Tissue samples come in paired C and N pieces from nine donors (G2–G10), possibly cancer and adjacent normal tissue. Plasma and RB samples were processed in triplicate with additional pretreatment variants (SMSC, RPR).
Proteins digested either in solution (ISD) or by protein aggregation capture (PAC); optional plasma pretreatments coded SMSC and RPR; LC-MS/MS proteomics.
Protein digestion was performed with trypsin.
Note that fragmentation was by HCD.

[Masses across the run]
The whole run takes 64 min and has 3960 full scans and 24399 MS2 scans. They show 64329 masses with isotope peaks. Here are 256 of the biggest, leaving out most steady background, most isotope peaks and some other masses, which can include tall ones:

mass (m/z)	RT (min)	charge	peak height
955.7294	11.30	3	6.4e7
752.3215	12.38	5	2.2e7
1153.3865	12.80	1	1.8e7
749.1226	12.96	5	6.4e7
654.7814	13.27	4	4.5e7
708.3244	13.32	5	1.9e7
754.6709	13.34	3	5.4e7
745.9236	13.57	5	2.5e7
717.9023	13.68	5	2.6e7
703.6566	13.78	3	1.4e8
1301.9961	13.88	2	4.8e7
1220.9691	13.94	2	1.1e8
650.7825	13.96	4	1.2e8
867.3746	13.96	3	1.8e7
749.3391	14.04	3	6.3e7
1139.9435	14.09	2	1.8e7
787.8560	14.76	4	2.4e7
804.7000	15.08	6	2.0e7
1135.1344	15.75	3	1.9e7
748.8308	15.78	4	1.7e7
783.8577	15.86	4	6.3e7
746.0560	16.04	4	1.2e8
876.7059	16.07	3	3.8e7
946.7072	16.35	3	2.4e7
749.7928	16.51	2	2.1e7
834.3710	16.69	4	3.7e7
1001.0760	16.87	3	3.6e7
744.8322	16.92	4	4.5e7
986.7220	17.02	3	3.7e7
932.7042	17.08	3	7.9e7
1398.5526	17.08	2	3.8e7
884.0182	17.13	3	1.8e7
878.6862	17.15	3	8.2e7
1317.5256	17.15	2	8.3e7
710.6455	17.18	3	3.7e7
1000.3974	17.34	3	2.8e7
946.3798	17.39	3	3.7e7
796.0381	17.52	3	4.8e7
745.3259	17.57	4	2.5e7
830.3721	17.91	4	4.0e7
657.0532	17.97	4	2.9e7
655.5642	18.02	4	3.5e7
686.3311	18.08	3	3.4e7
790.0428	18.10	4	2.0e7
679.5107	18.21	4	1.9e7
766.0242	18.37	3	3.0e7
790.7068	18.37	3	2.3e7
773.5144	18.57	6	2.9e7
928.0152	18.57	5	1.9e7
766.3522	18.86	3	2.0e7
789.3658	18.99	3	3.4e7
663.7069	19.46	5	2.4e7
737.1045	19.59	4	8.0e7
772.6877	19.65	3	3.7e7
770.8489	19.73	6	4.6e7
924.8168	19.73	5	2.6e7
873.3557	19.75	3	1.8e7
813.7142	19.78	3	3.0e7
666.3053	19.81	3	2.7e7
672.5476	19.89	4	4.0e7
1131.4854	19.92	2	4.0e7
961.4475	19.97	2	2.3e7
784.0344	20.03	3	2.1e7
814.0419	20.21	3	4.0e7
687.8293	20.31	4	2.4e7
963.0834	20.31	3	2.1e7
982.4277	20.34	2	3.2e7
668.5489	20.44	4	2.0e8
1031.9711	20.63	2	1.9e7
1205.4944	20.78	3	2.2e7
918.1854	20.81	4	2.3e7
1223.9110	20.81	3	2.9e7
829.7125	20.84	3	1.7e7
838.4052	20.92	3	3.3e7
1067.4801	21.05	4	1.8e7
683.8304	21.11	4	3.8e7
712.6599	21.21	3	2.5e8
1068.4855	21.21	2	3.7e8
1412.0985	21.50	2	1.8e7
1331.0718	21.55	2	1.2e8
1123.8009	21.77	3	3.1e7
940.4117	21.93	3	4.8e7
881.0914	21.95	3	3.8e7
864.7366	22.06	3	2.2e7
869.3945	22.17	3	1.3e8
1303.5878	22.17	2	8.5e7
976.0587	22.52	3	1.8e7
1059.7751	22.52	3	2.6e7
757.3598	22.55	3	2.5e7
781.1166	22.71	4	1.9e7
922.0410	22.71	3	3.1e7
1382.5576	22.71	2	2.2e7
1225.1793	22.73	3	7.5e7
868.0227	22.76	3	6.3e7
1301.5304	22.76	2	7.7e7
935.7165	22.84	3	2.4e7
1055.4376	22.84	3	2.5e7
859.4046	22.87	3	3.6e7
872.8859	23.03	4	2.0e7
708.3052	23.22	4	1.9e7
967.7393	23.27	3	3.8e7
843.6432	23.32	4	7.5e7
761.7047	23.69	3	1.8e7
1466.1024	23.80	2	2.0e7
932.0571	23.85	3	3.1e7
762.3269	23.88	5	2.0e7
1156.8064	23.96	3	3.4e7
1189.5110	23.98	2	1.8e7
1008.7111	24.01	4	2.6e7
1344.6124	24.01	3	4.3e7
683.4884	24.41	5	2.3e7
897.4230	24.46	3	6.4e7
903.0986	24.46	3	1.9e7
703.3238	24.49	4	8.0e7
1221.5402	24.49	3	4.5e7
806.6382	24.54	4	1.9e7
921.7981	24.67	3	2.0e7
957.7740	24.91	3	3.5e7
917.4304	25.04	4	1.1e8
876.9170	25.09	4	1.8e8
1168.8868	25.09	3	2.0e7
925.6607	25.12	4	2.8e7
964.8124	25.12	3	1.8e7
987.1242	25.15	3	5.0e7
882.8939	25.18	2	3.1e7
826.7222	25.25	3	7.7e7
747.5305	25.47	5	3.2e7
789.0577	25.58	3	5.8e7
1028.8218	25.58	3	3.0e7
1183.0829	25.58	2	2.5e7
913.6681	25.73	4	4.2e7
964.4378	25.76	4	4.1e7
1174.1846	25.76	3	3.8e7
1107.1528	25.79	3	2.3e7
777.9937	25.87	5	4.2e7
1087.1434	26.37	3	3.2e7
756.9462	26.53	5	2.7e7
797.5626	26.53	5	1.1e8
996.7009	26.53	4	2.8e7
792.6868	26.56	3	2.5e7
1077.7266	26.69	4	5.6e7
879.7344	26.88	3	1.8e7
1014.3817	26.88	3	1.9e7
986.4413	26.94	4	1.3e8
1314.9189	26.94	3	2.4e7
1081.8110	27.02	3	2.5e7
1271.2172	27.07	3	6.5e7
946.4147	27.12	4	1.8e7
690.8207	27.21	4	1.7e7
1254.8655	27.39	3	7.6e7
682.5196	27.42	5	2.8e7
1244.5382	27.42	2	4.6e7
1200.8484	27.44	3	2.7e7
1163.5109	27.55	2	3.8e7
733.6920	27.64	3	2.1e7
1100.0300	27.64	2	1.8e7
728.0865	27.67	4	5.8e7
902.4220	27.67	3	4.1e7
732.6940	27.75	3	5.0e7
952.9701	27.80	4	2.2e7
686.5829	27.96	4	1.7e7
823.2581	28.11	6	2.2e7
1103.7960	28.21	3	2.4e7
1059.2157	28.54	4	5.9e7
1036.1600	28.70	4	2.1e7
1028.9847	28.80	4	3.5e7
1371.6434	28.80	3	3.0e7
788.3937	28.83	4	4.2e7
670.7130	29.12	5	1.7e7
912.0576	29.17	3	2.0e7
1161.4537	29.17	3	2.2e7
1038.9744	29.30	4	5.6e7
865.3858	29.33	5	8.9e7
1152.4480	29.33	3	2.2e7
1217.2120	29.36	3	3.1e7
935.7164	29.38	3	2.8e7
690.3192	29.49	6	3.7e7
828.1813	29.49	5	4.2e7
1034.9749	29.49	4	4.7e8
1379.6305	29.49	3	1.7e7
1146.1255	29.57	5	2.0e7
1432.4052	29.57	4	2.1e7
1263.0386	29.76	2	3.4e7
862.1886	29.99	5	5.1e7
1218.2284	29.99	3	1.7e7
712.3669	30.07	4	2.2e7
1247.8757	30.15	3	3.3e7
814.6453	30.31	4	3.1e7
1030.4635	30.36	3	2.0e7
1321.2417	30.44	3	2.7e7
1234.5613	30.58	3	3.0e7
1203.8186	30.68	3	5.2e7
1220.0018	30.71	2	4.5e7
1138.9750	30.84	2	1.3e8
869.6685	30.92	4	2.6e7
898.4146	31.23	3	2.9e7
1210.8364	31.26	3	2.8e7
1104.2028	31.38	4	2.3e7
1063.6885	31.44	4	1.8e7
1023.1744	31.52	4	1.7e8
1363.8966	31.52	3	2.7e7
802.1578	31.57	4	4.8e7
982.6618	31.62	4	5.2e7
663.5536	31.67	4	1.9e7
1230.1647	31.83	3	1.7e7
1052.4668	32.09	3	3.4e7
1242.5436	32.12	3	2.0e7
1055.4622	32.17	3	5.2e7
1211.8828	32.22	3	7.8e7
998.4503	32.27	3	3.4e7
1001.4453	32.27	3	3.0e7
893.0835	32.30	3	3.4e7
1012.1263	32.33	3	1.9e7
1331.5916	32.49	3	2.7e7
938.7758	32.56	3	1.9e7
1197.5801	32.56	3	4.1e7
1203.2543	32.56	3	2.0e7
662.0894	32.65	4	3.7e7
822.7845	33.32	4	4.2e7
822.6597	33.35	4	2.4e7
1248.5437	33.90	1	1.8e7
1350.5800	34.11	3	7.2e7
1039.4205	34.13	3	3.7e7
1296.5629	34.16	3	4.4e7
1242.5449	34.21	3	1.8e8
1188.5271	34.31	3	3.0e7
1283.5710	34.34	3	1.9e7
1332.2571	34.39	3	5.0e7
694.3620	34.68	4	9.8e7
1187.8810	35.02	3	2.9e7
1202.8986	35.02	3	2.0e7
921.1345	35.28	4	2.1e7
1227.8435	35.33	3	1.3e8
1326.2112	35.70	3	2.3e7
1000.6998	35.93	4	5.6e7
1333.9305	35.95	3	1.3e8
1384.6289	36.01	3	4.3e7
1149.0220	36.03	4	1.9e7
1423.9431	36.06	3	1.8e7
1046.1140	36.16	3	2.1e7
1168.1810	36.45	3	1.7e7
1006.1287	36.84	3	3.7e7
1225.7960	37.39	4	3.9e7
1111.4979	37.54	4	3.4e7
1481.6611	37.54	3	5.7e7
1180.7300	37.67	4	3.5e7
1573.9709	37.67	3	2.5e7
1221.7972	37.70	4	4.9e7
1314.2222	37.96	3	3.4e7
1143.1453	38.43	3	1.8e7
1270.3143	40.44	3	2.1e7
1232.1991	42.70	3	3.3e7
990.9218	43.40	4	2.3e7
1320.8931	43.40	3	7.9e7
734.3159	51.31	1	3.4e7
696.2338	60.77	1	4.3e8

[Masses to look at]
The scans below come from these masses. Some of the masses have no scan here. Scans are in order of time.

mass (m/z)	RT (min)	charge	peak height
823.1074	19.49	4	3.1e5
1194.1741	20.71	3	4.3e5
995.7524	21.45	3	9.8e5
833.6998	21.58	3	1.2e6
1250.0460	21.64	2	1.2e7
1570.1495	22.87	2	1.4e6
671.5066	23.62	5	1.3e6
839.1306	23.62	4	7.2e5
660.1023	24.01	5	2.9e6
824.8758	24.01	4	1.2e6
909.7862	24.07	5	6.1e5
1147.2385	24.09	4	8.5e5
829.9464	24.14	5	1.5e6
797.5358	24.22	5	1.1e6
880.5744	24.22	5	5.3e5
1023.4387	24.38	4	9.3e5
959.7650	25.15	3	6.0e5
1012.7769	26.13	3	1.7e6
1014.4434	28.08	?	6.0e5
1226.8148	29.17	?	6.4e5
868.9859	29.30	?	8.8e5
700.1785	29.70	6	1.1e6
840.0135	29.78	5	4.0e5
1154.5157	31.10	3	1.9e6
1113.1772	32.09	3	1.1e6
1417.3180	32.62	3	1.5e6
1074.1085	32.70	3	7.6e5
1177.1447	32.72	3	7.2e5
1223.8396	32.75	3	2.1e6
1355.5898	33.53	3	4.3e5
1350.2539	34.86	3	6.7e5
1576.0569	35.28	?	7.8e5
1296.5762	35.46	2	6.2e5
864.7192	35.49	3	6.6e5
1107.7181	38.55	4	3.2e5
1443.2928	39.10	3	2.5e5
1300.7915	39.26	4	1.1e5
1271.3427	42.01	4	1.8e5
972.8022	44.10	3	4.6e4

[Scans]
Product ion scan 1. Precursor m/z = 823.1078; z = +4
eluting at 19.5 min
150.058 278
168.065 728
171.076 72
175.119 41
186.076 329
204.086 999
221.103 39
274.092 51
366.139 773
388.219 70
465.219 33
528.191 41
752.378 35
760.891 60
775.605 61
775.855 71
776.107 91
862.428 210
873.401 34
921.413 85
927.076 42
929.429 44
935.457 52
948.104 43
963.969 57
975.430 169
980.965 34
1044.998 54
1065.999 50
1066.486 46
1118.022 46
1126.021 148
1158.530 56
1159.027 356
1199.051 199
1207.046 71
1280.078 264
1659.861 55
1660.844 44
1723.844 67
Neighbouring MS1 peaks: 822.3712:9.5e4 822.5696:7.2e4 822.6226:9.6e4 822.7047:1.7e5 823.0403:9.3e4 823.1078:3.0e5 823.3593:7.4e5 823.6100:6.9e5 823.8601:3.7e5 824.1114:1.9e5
Annotation: no ion series assigned
Peptide: no peptide assigned

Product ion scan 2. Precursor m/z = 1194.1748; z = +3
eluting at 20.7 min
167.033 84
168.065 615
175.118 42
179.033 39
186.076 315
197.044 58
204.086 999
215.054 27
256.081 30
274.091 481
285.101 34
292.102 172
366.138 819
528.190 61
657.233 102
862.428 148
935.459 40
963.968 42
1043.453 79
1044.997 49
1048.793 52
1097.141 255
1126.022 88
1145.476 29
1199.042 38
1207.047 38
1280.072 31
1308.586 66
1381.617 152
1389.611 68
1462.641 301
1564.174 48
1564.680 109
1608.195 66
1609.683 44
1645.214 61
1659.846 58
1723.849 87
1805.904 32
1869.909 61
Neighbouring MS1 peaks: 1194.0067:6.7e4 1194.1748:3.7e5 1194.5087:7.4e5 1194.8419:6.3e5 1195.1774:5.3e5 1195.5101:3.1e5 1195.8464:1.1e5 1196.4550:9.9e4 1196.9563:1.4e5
Annotation: no ion series assigned
Peptide: no confident match

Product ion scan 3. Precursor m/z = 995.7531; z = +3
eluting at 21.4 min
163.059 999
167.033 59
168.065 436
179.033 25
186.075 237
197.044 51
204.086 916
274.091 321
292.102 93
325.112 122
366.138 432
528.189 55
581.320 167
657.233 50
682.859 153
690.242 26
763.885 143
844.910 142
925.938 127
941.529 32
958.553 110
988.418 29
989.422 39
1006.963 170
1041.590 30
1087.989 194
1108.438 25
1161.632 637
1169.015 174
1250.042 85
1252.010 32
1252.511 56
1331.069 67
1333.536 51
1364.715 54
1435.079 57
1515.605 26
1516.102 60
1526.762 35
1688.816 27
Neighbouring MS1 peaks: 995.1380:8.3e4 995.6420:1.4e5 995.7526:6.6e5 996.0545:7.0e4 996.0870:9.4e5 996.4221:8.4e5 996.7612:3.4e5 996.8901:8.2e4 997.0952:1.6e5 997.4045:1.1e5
Annotation: no ion series assigned
Peptide: unidentified

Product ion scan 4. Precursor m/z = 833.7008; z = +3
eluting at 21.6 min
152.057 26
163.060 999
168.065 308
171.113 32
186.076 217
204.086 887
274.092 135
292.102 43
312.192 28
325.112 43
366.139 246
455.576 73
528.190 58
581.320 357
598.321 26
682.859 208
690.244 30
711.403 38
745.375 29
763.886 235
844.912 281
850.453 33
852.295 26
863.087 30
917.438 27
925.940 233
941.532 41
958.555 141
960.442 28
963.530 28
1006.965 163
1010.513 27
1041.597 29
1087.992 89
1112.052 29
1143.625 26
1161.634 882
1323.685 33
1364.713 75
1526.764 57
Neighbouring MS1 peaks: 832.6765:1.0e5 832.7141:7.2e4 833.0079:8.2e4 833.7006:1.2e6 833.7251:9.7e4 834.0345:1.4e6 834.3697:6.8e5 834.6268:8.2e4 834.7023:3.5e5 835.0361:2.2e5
Annotation: 312.192 b(3) +TPL, 598.321 b(6) +TAN, 711.403 b(7) +I, 171.113 a(2), 168.065 ox HexNAc-2H2O, 186.076 ox HexNAc-H2O, 204.086 ox HexNAc, 366.139 ox HexHexNAc, 455.576 Y2+++, 528.190 ox Hex2HexNAc, 581.320 Y1++, 682.859 Y2++, 763.886 Y3++, 844.912 Y4++, 925.940 Y5++, 958.555 Y0, 1161.634 Y1, 1364.713 Y2, 1526.764 Y3
Peptide: TPLTANITK plus an N-glycan near 1541 Da; its composition is open
Chance of being right: 0.90

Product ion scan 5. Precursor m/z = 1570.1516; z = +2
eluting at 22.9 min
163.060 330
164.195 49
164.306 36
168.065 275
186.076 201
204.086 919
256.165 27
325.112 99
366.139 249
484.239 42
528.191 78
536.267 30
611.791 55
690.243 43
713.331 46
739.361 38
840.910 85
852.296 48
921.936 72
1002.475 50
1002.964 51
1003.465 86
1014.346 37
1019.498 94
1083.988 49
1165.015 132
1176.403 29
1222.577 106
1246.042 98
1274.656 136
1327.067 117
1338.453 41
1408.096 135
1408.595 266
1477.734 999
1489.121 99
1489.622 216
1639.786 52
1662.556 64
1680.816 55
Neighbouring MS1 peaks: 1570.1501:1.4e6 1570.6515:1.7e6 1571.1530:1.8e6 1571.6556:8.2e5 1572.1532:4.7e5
Annotation: no ion series assigned
Peptide: no reliable match

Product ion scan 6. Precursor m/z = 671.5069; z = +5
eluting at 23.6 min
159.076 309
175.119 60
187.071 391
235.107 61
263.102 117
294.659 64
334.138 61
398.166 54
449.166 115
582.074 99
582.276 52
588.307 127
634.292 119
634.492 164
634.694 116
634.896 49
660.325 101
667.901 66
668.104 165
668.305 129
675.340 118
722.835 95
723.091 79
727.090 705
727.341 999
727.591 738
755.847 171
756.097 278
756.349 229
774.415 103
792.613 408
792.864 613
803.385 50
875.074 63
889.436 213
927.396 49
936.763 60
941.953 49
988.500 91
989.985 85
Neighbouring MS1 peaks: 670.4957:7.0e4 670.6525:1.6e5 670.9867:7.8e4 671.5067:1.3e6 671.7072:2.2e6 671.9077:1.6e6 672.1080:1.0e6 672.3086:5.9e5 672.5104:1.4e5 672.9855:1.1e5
Annotation: 175.119 y(1) +R, 588.307 y(5), 294.659 y(5)++, 675.340 y(6) +S, 774.415 y(7) +V, 889.436 y(8) +D, 988.500 y(9) +V, 989.985 y(18)++, 660.325 y(18)+++, 875.074 y(23)+++, 936.763 y(25)+++ +GQ, 634.292 y(28)^5 +FDP, 187.071 b(2) +GE, 334.138 b(3) +F, 449.166 b(4) +D, 159.076 a(2), 667.901 precursor-H2O^5, 668.104 precursor-NH3^5, 398.166 int. DPGQ, 634.492 y(28)^5 iso1, 634.694 y(28)^5 iso2, 634.896 y(28)^5 iso3, 668.305 precursor-NH3^5 iso1
Peptide: GEFDPGQDTYQHPPKDSSGQH(cam)VDVSPTSQR
Chance of being right: 0.20
Other possibilities: GEFDPGQDTYQHPPK(cam)DSSGQHVDVSPTSQR, 0.15
The doubt is over which residue is modified.

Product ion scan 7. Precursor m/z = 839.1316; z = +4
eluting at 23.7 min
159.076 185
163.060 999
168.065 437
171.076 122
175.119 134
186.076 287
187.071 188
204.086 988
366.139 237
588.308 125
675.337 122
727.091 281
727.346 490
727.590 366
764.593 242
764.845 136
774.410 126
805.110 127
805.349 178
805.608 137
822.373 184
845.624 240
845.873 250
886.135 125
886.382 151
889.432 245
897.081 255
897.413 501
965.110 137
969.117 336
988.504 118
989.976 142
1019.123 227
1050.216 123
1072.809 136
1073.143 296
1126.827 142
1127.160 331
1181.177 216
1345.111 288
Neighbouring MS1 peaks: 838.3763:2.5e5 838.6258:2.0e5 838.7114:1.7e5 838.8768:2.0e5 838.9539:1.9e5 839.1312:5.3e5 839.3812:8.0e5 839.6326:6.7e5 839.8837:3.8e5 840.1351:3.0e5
Annotation: 175.119 y(1) +R, 588.308 y(5), 675.337 y(6) +S, 774.410 y(7) +V, 889.432 y(8) +D, 988.504 y(9) +V, 989.976 y(18)++, 969.117 y(26)+++, 187.071 b(2) +GE, 159.076 a(2)
Peptide: GEFDPGQDTYQHPPKDSSGQH(cam)VDVSPTSQR
Chance of being right: 0.20
Other possibilities: GEFDPGQDTYQHPPK(cam)DSSGQHVDVSPTSQR, 0.15
The doubt is over which residue is modified.

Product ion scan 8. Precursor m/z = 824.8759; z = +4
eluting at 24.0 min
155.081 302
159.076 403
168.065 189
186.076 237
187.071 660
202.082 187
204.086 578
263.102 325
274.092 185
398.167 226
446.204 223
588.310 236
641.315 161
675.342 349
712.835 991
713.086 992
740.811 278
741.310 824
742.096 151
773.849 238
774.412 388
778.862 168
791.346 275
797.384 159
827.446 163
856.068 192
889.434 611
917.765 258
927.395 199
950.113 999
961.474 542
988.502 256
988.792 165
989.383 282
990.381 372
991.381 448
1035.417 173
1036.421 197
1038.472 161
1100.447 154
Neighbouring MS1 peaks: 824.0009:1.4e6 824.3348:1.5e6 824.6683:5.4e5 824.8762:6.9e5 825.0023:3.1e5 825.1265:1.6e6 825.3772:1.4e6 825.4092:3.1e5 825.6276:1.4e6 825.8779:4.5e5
Annotation: 588.310 y(5), 675.342 y(6) +S, 774.412 y(7) +V, 889.434 y(8) +D, 988.502 y(9) +V, 961.474 y(18)++, 641.315 y(18)+++, 856.068 y(23)+++, 917.765 y(25)+++ +GQ, 950.113 y(26)+++ +P, 187.071 b(2) +GE, 159.076 a(2), 398.167 int. DPGQ
Peptide: GEFDPGQDTYQHPPKDSSGQHVDVSPTSQR
Chance of being right: 0.90
Likely co-fragmented peptide: SGGAPEC(cam)AC(cam)VPGYQEDANGNC(cam)QK (3+), giving 202.082 b(3), 791.346 y(7), 989.383 b(10), 1035.417 y(9)

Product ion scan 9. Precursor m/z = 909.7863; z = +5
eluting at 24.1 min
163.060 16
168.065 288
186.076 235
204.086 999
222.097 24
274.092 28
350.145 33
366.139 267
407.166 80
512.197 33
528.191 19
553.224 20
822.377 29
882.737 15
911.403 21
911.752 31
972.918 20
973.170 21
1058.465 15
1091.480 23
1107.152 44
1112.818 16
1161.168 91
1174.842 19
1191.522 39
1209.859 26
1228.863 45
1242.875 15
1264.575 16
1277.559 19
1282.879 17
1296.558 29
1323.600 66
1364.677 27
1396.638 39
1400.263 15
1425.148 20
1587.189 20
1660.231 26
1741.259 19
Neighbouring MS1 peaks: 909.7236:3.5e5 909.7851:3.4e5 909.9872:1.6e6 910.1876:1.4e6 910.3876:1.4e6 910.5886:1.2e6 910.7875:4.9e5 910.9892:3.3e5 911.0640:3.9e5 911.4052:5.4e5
Annotation: no ion series assigned
Peptide: no reliable match

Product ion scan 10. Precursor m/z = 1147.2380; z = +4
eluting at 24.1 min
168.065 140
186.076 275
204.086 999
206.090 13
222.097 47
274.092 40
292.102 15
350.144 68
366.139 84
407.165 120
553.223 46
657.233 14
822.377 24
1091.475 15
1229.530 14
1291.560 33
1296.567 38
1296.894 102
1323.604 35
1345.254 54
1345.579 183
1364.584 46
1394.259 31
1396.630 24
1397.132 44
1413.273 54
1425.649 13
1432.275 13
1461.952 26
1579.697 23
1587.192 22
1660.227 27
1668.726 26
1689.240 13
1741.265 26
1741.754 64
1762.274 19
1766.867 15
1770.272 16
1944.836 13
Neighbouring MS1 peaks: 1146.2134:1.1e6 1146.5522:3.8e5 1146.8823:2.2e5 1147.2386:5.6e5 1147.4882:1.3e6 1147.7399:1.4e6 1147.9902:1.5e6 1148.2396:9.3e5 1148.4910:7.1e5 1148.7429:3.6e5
Annotation: no ion series assigned
Peptide: no confident match

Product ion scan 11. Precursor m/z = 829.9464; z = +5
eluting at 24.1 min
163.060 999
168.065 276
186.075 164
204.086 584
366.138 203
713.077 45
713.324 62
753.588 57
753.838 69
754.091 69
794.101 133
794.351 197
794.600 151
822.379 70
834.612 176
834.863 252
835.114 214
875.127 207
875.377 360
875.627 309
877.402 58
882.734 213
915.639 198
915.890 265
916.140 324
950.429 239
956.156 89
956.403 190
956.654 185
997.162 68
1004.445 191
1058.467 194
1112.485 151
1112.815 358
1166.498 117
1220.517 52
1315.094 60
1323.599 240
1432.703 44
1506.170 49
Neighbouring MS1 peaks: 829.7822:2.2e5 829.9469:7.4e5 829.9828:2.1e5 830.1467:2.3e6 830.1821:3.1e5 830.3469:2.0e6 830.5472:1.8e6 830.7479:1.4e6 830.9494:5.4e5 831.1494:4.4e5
Annotation: no ion series assigned
Peptide: no peptide assigned

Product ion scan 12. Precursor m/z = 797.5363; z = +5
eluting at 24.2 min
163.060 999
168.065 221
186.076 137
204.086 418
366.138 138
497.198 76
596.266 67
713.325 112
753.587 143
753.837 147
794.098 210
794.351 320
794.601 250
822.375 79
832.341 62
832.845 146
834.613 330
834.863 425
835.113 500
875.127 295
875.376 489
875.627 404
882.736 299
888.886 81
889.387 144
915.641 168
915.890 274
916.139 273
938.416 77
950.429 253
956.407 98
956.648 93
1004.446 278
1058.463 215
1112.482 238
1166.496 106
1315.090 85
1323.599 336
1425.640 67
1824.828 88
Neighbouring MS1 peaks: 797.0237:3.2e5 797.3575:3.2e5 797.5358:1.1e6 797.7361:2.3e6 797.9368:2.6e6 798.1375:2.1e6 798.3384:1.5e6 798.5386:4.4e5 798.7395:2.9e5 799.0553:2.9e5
Annotation: no ion series assigned
Peptide: not identified

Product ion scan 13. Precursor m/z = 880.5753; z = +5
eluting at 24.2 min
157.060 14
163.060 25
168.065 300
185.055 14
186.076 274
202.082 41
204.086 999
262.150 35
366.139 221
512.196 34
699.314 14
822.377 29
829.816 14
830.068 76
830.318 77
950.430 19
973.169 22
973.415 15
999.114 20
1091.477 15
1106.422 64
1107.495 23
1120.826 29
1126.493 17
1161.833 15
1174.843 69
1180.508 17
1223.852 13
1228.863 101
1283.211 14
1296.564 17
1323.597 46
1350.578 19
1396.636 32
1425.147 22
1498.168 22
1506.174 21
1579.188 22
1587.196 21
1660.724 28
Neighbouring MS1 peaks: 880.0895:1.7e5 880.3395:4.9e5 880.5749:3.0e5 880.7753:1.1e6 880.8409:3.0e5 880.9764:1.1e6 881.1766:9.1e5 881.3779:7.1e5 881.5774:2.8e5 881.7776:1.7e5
Annotation: no ion series assigned
Peptide: none found

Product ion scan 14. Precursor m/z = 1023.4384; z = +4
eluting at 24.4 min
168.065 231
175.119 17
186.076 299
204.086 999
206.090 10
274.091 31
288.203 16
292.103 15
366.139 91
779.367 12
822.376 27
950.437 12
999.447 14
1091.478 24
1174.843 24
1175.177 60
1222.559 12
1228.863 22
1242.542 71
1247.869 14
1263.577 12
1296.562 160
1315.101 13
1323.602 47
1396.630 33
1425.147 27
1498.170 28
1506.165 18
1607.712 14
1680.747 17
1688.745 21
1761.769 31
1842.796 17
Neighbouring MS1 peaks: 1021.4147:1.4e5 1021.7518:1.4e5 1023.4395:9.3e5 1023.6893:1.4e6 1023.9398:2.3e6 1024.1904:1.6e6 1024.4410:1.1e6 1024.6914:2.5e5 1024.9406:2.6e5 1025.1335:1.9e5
Annotation: no ion series assigned
Peptide: unknown

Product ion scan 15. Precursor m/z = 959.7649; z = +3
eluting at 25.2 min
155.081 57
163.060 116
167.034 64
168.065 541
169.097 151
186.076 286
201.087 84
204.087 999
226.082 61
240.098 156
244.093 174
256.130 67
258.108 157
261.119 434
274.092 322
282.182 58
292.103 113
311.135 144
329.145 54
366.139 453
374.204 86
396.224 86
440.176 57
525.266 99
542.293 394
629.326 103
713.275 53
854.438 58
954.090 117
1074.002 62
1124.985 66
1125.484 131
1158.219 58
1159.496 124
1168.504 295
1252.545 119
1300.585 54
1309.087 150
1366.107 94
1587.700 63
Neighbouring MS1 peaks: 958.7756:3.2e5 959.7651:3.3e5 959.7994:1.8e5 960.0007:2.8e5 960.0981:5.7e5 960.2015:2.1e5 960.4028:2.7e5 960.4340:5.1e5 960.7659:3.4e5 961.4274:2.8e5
Annotation: 261.119 y(2) +NQ, 374.204 y(3) +L, 542.293 y(5) +PA, 629.326 y(6) +S, 854.438 y(9) +GPA, 1074.002 y(22)++, 258.108 b(2) +EQ, 329.145 b(3) +A, 1124.985 b(23)++, 1168.504 b(24)++ +S, 1252.545 b(26)++ +PA, 1309.087 b(27)++ +L, 1366.107 b(28)++ +N, 244.093 y(2)-NH3, 525.266 y(5)-NH3, 240.098 b(2)-H2O, 311.135 b(3)-H2O, 440.176 b(4)-H2O, 713.275 b(7)-H2O, 1159.496 b(24)-H2O++, 1300.585 b(27)-NH3++, 954.090 precursor-NH3+++, 155.081 int. GP, 169.097 int. PA, 201.087 int. AE, 256.130 int. PAS, 282.182 int. PAL, 396.224 int. PALN, 1125.484 b(23)++ iso1
Peptide: EQAEGSEPTSGTEGPEHSVNGPASPALNQ
Chance of being right: 0.90

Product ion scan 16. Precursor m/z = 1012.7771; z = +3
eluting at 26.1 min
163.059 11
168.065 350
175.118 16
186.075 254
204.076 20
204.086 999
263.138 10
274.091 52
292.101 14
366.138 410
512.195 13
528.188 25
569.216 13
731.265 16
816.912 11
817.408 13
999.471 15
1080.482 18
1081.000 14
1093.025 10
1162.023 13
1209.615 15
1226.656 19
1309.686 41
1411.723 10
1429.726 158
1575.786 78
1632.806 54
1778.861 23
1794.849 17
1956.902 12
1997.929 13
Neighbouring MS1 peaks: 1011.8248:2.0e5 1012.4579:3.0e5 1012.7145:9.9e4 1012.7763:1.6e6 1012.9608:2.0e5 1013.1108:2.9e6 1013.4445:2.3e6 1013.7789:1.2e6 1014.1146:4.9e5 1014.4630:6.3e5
Annotation: 175.118 y(1) +R, 263.138 b(2) +VY, 168.065 ox HexNAc-2H2O, 186.075 ox HexNAc-H2O, 204.086 ox HexNAc, 366.138 ox HexHexNAc, 512.195 ox HexHexNAcFuc, 528.188 ox Hex2HexNAc, 816.912 Y2++, 1226.656 Y0, 1429.726 Y1, 1575.786 Y1+Fuc, 1632.806 Y2, 1778.861 Y2+Fuc, 1794.849 Y3, 1956.902 Y4, 817.408 Y2++ iso1
Peptide: VYVYALNQTR carrying about 1810 Da of N-glycan of unsettled composition
Chance of being right: 0.90

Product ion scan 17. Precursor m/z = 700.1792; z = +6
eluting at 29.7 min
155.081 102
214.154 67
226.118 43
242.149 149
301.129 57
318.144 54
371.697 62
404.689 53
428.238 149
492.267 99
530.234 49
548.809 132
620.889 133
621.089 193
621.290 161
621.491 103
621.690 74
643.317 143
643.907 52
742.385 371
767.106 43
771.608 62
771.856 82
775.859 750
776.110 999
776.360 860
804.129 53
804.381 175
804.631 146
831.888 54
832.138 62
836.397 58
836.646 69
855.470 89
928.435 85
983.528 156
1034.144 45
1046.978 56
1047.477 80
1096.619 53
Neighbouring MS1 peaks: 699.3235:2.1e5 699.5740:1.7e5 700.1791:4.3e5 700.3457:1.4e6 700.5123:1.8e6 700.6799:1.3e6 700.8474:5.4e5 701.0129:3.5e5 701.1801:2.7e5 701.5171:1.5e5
Annotation: 1046.978 y(18)++, 928.435 y(24)+++, 1034.144 y(27)+++ +PGY, 301.129 b(2) +HY, 530.234 b(4) +QT, 643.317 b(5) +L, 742.385 b(6) +V, 371.697 b(6)++, 855.470 b(7) +I, 428.238 b(7)++, 983.528 b(8) +Q, 492.267 b(8)++, 1096.619 b(9) +L, 548.809 b(9)++, 836.397 y(7)-H2O, 318.144 int. PGY, 1047.477 y(18)++ iso1
Peptide: HYQTLVIQLPGYPQHQTVTTTEITHHGTC(cam)QDVNHNK
Chance of being right: 0.90

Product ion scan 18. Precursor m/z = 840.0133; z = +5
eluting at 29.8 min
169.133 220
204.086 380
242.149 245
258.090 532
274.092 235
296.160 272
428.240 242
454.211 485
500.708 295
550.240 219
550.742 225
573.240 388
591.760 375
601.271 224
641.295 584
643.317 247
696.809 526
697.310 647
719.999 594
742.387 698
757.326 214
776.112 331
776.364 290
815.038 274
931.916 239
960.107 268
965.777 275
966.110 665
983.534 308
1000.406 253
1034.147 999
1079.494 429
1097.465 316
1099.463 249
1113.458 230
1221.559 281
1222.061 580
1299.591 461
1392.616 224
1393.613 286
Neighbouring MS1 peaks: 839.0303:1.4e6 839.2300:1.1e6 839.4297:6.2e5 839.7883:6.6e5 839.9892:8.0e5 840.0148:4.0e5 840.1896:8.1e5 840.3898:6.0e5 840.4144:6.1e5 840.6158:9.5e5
The same neutral mass as scan 17, in a different charge state and at about the same time. The peaks in common include scan 17's b(5), b(6), b(7)++, b(8) and y(27)+++.
Annotation: 1034.147 y(27)+++, 643.317 b(5), 742.387 b(6) +V, 428.240 b(7)++ +I, 983.534 b(8) +Q, 1097.465 y(9)-H2O
Peptide: HYQTLVIQLPGYPQHQTVTTTEITHHGTC(cam)QDVNHNK
Chance of being right: 0.60

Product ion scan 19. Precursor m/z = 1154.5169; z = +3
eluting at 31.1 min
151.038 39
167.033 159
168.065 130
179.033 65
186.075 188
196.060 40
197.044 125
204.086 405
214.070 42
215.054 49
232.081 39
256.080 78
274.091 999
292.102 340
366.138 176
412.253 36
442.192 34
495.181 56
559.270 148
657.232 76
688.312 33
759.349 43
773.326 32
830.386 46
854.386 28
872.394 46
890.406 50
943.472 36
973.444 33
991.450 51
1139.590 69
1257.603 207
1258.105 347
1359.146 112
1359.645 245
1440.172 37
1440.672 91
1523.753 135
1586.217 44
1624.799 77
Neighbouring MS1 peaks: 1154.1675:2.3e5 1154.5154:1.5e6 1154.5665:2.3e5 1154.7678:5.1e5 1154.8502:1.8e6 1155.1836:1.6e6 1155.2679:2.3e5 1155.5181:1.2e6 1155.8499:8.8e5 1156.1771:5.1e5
Annotation: no ion series assigned
Peptide: unidentified

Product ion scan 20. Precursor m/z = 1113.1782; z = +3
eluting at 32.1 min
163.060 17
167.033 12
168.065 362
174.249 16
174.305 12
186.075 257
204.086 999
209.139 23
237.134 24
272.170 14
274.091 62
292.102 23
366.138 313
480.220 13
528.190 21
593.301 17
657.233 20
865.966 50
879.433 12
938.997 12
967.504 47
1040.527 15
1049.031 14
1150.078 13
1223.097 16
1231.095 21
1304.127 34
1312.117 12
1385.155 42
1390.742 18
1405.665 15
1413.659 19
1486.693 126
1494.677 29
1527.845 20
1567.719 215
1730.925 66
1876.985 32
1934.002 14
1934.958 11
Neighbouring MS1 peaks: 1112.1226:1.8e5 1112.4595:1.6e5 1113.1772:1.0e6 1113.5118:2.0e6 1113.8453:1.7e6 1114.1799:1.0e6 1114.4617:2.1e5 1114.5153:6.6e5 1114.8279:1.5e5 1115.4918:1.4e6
Annotation: 237.134 b(2) +HV, 480.220 b(4) +NE, 593.301 b(5) +I, 879.433 b(8) +NAT, 209.139 a(2), 168.065 ox HexNAc-2H2O, 186.075 ox HexNAc-H2O, 204.086 ox HexNAc, 366.138 ox HexHexNAc, 528.190 ox Hex2HexNAc, 865.966 Y1++, 938.997 Y1+Fuc++, 967.504 Y2++, 1040.527 Y2+Fuc++, 1527.845 Y0, 1730.925 Y1, 1876.985 Y1+Fuc, 1934.002 Y2
Peptide: HVNEINATIYLLK, glycosylated (about 1810 Da of glycan, composition uncertain)
Chance of being right: 0.90

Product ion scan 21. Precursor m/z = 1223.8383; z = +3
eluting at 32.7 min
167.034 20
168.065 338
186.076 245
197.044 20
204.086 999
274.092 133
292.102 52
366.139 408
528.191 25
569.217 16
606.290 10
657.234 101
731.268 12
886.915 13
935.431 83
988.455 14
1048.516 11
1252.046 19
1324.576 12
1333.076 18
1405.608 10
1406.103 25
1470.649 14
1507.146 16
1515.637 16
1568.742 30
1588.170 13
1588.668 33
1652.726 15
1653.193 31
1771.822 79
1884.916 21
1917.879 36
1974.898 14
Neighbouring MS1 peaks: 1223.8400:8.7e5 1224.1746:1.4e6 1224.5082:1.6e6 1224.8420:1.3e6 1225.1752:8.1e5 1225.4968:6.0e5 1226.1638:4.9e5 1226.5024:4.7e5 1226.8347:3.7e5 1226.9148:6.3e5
Annotation: 606.290 y(5), 935.431 y(8) +PTM, 1048.516 y(9) +L, 1405.608 b(13)-NH3, 168.065 ox HexNAc-2H2O, 186.076 ox HexNAc-H2O, 204.086 ox HexNAc, 274.092 ox NeuAc-H2O, 292.102 ox NeuAc, 366.139 ox HexHexNAc, 528.191 ox Hex2HexNAc, 657.234 ox HexHexNAcNeuAc, 1568.742 Y0, 1771.822 Y1, 1917.879 Y1+Fuc, 1974.898 Y2
Peptide: AFN(HexNAc5Hex4Fuc1NeuAc1)STLPTMAQMEK
Chance of being right: 0.90

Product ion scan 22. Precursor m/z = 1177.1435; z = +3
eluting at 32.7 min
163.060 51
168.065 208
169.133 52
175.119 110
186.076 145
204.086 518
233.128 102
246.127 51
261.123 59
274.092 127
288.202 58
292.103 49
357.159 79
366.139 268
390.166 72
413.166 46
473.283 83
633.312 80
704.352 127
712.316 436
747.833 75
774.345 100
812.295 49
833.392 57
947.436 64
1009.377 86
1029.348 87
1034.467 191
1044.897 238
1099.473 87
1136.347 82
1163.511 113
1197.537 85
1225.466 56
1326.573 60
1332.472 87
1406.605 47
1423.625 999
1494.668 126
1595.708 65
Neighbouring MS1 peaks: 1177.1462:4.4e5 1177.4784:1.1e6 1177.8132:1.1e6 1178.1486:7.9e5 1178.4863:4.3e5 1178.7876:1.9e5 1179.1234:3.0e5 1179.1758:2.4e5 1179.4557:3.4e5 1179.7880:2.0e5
Annotation: 175.119 y(1) +R, 288.202 y(2) +L, 473.283 y(4) +GQ, 633.312 y(5) +C(cam), 704.352 y(6) +A, 833.392 y(7) +E, 947.436 y(8) +N, 1034.467 y(9) +S, 1163.511 y(10) +E, 1326.573 y(11) +Y, 1423.625 y(12) +P, 712.316 y(12)++, 1494.668 y(13) +A, 747.833 y(13)++, 1595.708 y(14) +T, 1099.473 y(19)++, 1197.537 y(21)++ +PV, 1136.347 b(11), 1332.472 b(13) +PV, 1406.605 y(12)-NH3, 233.128 int. PY-CO, 261.123 int. PY, 357.159 int. C(cam)PV, 390.166 int. PYE
Peptide: GC(cam)GEGC(cam)GP(ox)QGC(cam)PVC(cam)LAEETAPYESNEAC(cam)GQLR
Chance of being right: 0.35

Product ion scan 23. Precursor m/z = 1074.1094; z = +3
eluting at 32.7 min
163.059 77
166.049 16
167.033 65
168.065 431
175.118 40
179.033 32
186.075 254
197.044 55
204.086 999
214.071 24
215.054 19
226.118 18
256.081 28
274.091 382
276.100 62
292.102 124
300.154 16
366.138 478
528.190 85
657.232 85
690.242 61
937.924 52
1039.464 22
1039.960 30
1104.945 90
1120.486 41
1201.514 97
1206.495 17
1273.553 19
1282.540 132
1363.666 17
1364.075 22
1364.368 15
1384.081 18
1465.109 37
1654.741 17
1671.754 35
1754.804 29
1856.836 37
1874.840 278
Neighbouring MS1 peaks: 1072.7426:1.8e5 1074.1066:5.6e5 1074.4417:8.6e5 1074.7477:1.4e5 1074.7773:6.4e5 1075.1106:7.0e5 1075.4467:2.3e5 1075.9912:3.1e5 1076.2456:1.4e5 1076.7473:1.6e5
Annotation: 175.118 y(1) +R, 1273.553 y(10), 300.154 b(3) +ELG, 168.065 ox HexNAc-2H2O, 186.075 ox HexNAc-H2O, 204.086 ox HexNAc, 274.091 ox NeuAc-H2O, 292.102 ox NeuAc, 366.138 ox HexHexNAc, 528.190 ox Hex2HexNAc, 657.232 ox HexHexNAcNeuAc, 937.924 Y1++, 1039.464 Y2++, 1120.486 Y3++, 1201.514 Y4++, 1282.540 Y5++, 1671.754 Y0, 1874.840 Y1, 1039.960 Y2++ iso1
Peptide: ELGVVMYN(HexNAc3Hex4NeuAc1)C(cam)SC(cam)LAR
Chance of being right: 0.90

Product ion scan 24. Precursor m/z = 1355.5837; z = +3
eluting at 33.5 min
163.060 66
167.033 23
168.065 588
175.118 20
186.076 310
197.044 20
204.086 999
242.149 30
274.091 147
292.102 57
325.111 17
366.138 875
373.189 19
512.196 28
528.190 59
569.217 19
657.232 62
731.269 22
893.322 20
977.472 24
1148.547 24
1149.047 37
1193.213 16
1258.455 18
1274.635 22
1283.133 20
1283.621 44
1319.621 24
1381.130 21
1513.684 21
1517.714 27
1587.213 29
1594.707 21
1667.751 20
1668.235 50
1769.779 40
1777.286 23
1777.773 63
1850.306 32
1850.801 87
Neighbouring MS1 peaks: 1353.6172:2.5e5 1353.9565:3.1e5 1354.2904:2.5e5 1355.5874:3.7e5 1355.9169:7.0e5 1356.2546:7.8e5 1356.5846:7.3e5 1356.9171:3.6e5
Annotation: no ion series assigned
Peptide: none found

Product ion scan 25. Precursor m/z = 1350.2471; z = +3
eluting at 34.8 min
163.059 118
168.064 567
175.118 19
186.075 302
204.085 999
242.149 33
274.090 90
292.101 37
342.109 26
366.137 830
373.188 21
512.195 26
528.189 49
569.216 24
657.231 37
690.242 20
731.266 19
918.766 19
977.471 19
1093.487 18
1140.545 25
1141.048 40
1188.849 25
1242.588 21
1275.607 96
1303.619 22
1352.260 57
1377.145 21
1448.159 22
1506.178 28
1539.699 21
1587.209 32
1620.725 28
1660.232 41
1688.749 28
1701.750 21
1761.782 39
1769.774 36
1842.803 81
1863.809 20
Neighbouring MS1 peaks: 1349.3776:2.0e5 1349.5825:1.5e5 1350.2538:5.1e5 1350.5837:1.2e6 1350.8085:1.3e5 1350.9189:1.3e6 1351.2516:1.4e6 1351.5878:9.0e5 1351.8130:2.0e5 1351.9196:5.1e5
Annotation: no ion series assigned
Peptide: no reliable match

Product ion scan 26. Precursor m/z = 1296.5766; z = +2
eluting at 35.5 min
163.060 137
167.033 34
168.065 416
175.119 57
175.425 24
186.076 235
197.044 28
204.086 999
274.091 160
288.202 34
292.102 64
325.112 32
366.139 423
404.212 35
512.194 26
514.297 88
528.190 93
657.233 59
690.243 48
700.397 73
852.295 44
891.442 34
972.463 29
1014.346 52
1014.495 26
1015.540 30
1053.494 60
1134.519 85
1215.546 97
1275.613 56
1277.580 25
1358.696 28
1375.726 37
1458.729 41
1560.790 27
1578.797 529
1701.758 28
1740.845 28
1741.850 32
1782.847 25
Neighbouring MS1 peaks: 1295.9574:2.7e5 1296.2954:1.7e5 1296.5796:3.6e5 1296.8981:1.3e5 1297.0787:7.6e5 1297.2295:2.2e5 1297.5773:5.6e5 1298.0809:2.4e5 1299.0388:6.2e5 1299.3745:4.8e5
Annotation: 175.119 y(1) +R, 288.202 y(2) +L, 514.297 y(4) +PE, 700.397 y(6) +SV, 1015.540 y(9) +SLD, 168.065 ox HexNAc-2H2O, 186.076 ox HexNAc-H2O, 204.086 ox HexNAc, 366.139 ox HexHexNAc, 528.190 ox Hex2HexNAc, 891.442 Y2++, 972.463 Y3++, 1053.494 Y4++, 1134.519 Y5++, 1375.726 Y0, 1578.797 Y1
Peptide: FNVSLDSVPELR, glycosylated (about 1216 Da of glycan, composition uncertain)
Chance of being right: 0.90

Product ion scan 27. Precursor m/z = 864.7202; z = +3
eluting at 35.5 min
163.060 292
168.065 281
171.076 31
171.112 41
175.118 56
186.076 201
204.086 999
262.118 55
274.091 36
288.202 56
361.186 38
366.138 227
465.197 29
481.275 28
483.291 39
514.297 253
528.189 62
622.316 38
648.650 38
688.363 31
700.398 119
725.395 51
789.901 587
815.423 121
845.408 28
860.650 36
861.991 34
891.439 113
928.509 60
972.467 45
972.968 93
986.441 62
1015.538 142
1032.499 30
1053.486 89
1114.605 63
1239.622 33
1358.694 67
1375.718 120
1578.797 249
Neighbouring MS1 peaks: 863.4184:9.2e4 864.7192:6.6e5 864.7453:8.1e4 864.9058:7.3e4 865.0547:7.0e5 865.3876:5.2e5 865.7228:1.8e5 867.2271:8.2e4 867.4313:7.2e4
Annotation: 175.118 y(1) +R, 288.202 y(2) +L, 514.297 y(4) +PE, 700.398 y(6) +SV, 815.423 y(7) +D, 928.509 y(8) +L, 1015.538 y(9) +S, 1114.605 y(10) +V, 262.118 b(2) +FN, 361.186 b(3) +V, 845.408 b(8)-NH3, 168.065 ox HexNAc-2H2O, 186.076 ox HexNAc-H2O, 204.086 ox HexNAc, 366.138 ox HexHexNAc, 528.189 ox Hex2HexNAc, 648.650 Y3+++, 688.363 Y0++, 789.901 Y1++, 891.439 Y2++, 972.467 Y3++, 1053.486 Y4++, 1375.718 Y0, 1578.797 Y1, 972.968 Y3++ iso1
Peptide: FNVSLDSVPELR plus an N-glycan near 1216 Da; its composition is open
Chance of being right: 0.90

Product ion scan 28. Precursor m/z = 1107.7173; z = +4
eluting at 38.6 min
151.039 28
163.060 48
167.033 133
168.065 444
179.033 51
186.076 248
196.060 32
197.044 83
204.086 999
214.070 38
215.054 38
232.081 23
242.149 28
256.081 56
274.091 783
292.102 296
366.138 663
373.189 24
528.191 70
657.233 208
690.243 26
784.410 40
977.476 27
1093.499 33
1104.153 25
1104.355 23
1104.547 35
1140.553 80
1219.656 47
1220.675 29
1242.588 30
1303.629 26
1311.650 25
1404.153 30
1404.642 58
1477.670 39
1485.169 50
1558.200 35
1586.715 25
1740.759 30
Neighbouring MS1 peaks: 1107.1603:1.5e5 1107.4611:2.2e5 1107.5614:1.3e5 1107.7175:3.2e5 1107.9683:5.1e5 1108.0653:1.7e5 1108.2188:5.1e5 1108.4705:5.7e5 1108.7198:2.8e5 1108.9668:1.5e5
Annotation: no ion series assigned
Peptide: not identified

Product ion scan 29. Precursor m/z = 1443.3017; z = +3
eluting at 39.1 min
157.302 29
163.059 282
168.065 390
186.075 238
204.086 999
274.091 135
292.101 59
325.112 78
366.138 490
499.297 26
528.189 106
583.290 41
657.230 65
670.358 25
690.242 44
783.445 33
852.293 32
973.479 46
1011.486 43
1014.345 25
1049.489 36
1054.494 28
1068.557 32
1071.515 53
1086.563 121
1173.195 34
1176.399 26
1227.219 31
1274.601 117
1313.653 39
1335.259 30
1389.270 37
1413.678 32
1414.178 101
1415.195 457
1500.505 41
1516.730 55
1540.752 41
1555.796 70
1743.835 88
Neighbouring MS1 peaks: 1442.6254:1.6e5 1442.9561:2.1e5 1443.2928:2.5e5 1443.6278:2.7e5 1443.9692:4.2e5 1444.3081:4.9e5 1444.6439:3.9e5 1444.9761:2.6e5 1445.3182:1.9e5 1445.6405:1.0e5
Annotation: no ion series assigned
Peptide: none found

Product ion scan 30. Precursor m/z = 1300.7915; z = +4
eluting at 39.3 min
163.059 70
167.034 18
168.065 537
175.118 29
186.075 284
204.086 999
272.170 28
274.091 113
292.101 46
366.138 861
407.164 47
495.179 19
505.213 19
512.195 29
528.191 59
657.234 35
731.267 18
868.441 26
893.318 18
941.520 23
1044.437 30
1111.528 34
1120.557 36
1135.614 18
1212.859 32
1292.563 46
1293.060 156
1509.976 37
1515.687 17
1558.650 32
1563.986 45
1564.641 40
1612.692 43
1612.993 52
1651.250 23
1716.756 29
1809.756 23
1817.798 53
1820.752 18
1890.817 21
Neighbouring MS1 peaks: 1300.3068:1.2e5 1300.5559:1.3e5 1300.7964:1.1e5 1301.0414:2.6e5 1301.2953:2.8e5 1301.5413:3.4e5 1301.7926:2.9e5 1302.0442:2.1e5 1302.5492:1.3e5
Annotation: no ion series assigned
Peptide: none found

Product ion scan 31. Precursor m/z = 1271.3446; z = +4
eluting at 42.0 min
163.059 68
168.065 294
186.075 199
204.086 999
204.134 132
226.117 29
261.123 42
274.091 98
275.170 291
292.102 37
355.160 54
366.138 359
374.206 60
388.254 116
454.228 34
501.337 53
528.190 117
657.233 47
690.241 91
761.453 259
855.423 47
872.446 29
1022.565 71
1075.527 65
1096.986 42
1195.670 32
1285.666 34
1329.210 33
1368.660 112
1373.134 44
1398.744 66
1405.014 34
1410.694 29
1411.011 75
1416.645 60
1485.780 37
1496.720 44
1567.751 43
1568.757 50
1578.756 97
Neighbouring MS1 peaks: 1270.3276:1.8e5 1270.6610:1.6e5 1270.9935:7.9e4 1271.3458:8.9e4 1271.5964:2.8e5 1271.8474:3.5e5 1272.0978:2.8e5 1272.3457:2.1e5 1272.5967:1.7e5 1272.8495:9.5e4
Annotation: no ion series assigned
Peptide: unidentified

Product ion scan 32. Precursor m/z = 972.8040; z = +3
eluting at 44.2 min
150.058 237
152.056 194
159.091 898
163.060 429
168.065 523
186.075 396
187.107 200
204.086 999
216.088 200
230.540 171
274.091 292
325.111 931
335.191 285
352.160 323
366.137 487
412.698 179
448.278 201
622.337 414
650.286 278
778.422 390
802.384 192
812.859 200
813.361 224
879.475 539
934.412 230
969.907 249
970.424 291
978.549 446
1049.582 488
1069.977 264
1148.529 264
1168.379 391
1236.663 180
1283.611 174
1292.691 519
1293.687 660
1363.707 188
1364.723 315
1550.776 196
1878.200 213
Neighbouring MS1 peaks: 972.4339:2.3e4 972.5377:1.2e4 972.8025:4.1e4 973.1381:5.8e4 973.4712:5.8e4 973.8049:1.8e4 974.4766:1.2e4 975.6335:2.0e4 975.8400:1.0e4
Annotation: 335.191 y(3) +TSK, 448.278 y(4) +L, 622.337 y(6) +SS, 778.422 y(8) +GV, 879.475 y(9) +T, 978.549 y(10) +V, 1049.582 y(11) +A, 1292.691 y(13) +GW, 1363.707 y(14) +A, 352.160 b(3) +DVH, 812.859 b(18)++, 934.412 b(20)++ +GW, 1069.977 b(23)++ +AVT, 650.286 b(7)-H2O, 187.107 a(2), 159.091 immonium W, 813.361 b(18)++ iso1, 1293.687 y(13) iso1
Peptide: DVHAASSPGMGGAAASWAGWAVTGVSSLTSK
Chance of being right: 0.90

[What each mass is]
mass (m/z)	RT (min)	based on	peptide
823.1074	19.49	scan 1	not assigned
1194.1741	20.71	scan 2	not assigned
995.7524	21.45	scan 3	not assigned
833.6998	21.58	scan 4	TPLTANITK, glycosylated (about 1541 Da of glycan, composition uncertain)
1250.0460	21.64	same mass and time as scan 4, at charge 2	TPLTANITK plus an N-glycan near 1541 Da; its composition is open
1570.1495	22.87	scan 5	not assigned
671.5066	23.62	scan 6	GEFDPGQDTYQHPPKDSSGQH(cam)VDVSPTSQR (only a guess)
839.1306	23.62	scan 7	GEFDPGQDTYQHPPKDSSGQH(cam)VDVSPTSQR (only a guess)
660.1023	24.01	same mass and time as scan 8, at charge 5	GEFDPGQDTYQHPPKDSSGQHVDVSPTSQR
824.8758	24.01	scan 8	GEFDPGQDTYQHPPKDSSGQHVDVSPTSQR
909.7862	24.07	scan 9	not assigned
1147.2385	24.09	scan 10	not assigned
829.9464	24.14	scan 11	not assigned
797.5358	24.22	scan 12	not assigned
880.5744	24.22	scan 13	not assigned
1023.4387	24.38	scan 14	not assigned
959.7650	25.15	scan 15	EQAEGSEPTSGTEGPEHSVNGPASPALNQ
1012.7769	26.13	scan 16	VYVYALNQTR, glycosylated (about 1810 Da of glycan, composition uncertain)
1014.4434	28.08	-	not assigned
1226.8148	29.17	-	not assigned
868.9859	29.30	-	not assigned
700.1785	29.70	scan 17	HYQTLVIQLPGYPQHQTVTTTEITHHGTC(cam)QDVNHNK
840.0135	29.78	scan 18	HYQTLVIQLPGYPQHQTVTTTEITHHGTC(cam)QDVNHNK (uncertain)
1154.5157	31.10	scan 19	not assigned
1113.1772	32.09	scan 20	HVNEINATIYLLK carrying about 1810 Da of N-glycan of unsettled composition
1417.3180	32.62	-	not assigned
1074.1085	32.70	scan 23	ELGVVMYN(HexNAc3Hex4NeuAc1)C(cam)SC(cam)LAR
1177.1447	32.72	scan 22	GC(cam)GEGC(cam)GP(ox)QGC(cam)PVC(cam)LAEETAPYESNEAC(cam)GQLR (only a guess)
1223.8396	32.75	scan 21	AFN(HexNAc5Hex4Fuc1NeuAc1)STLPTMAQMEK
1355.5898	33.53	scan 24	not assigned
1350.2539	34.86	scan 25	not assigned
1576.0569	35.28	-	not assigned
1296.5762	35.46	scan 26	FNVSLDSVPELR plus an N-glycan near 1216 Da; its composition is open
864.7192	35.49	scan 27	FNVSLDSVPELR with an N-glycan of about 1216 Da, composition not settled
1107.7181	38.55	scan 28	not assigned
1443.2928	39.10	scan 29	not assigned
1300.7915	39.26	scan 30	not assigned
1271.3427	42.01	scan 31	not assigned
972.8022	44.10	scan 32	DVHAASSPGMGGAAASWAGWAVTGVSSLTSK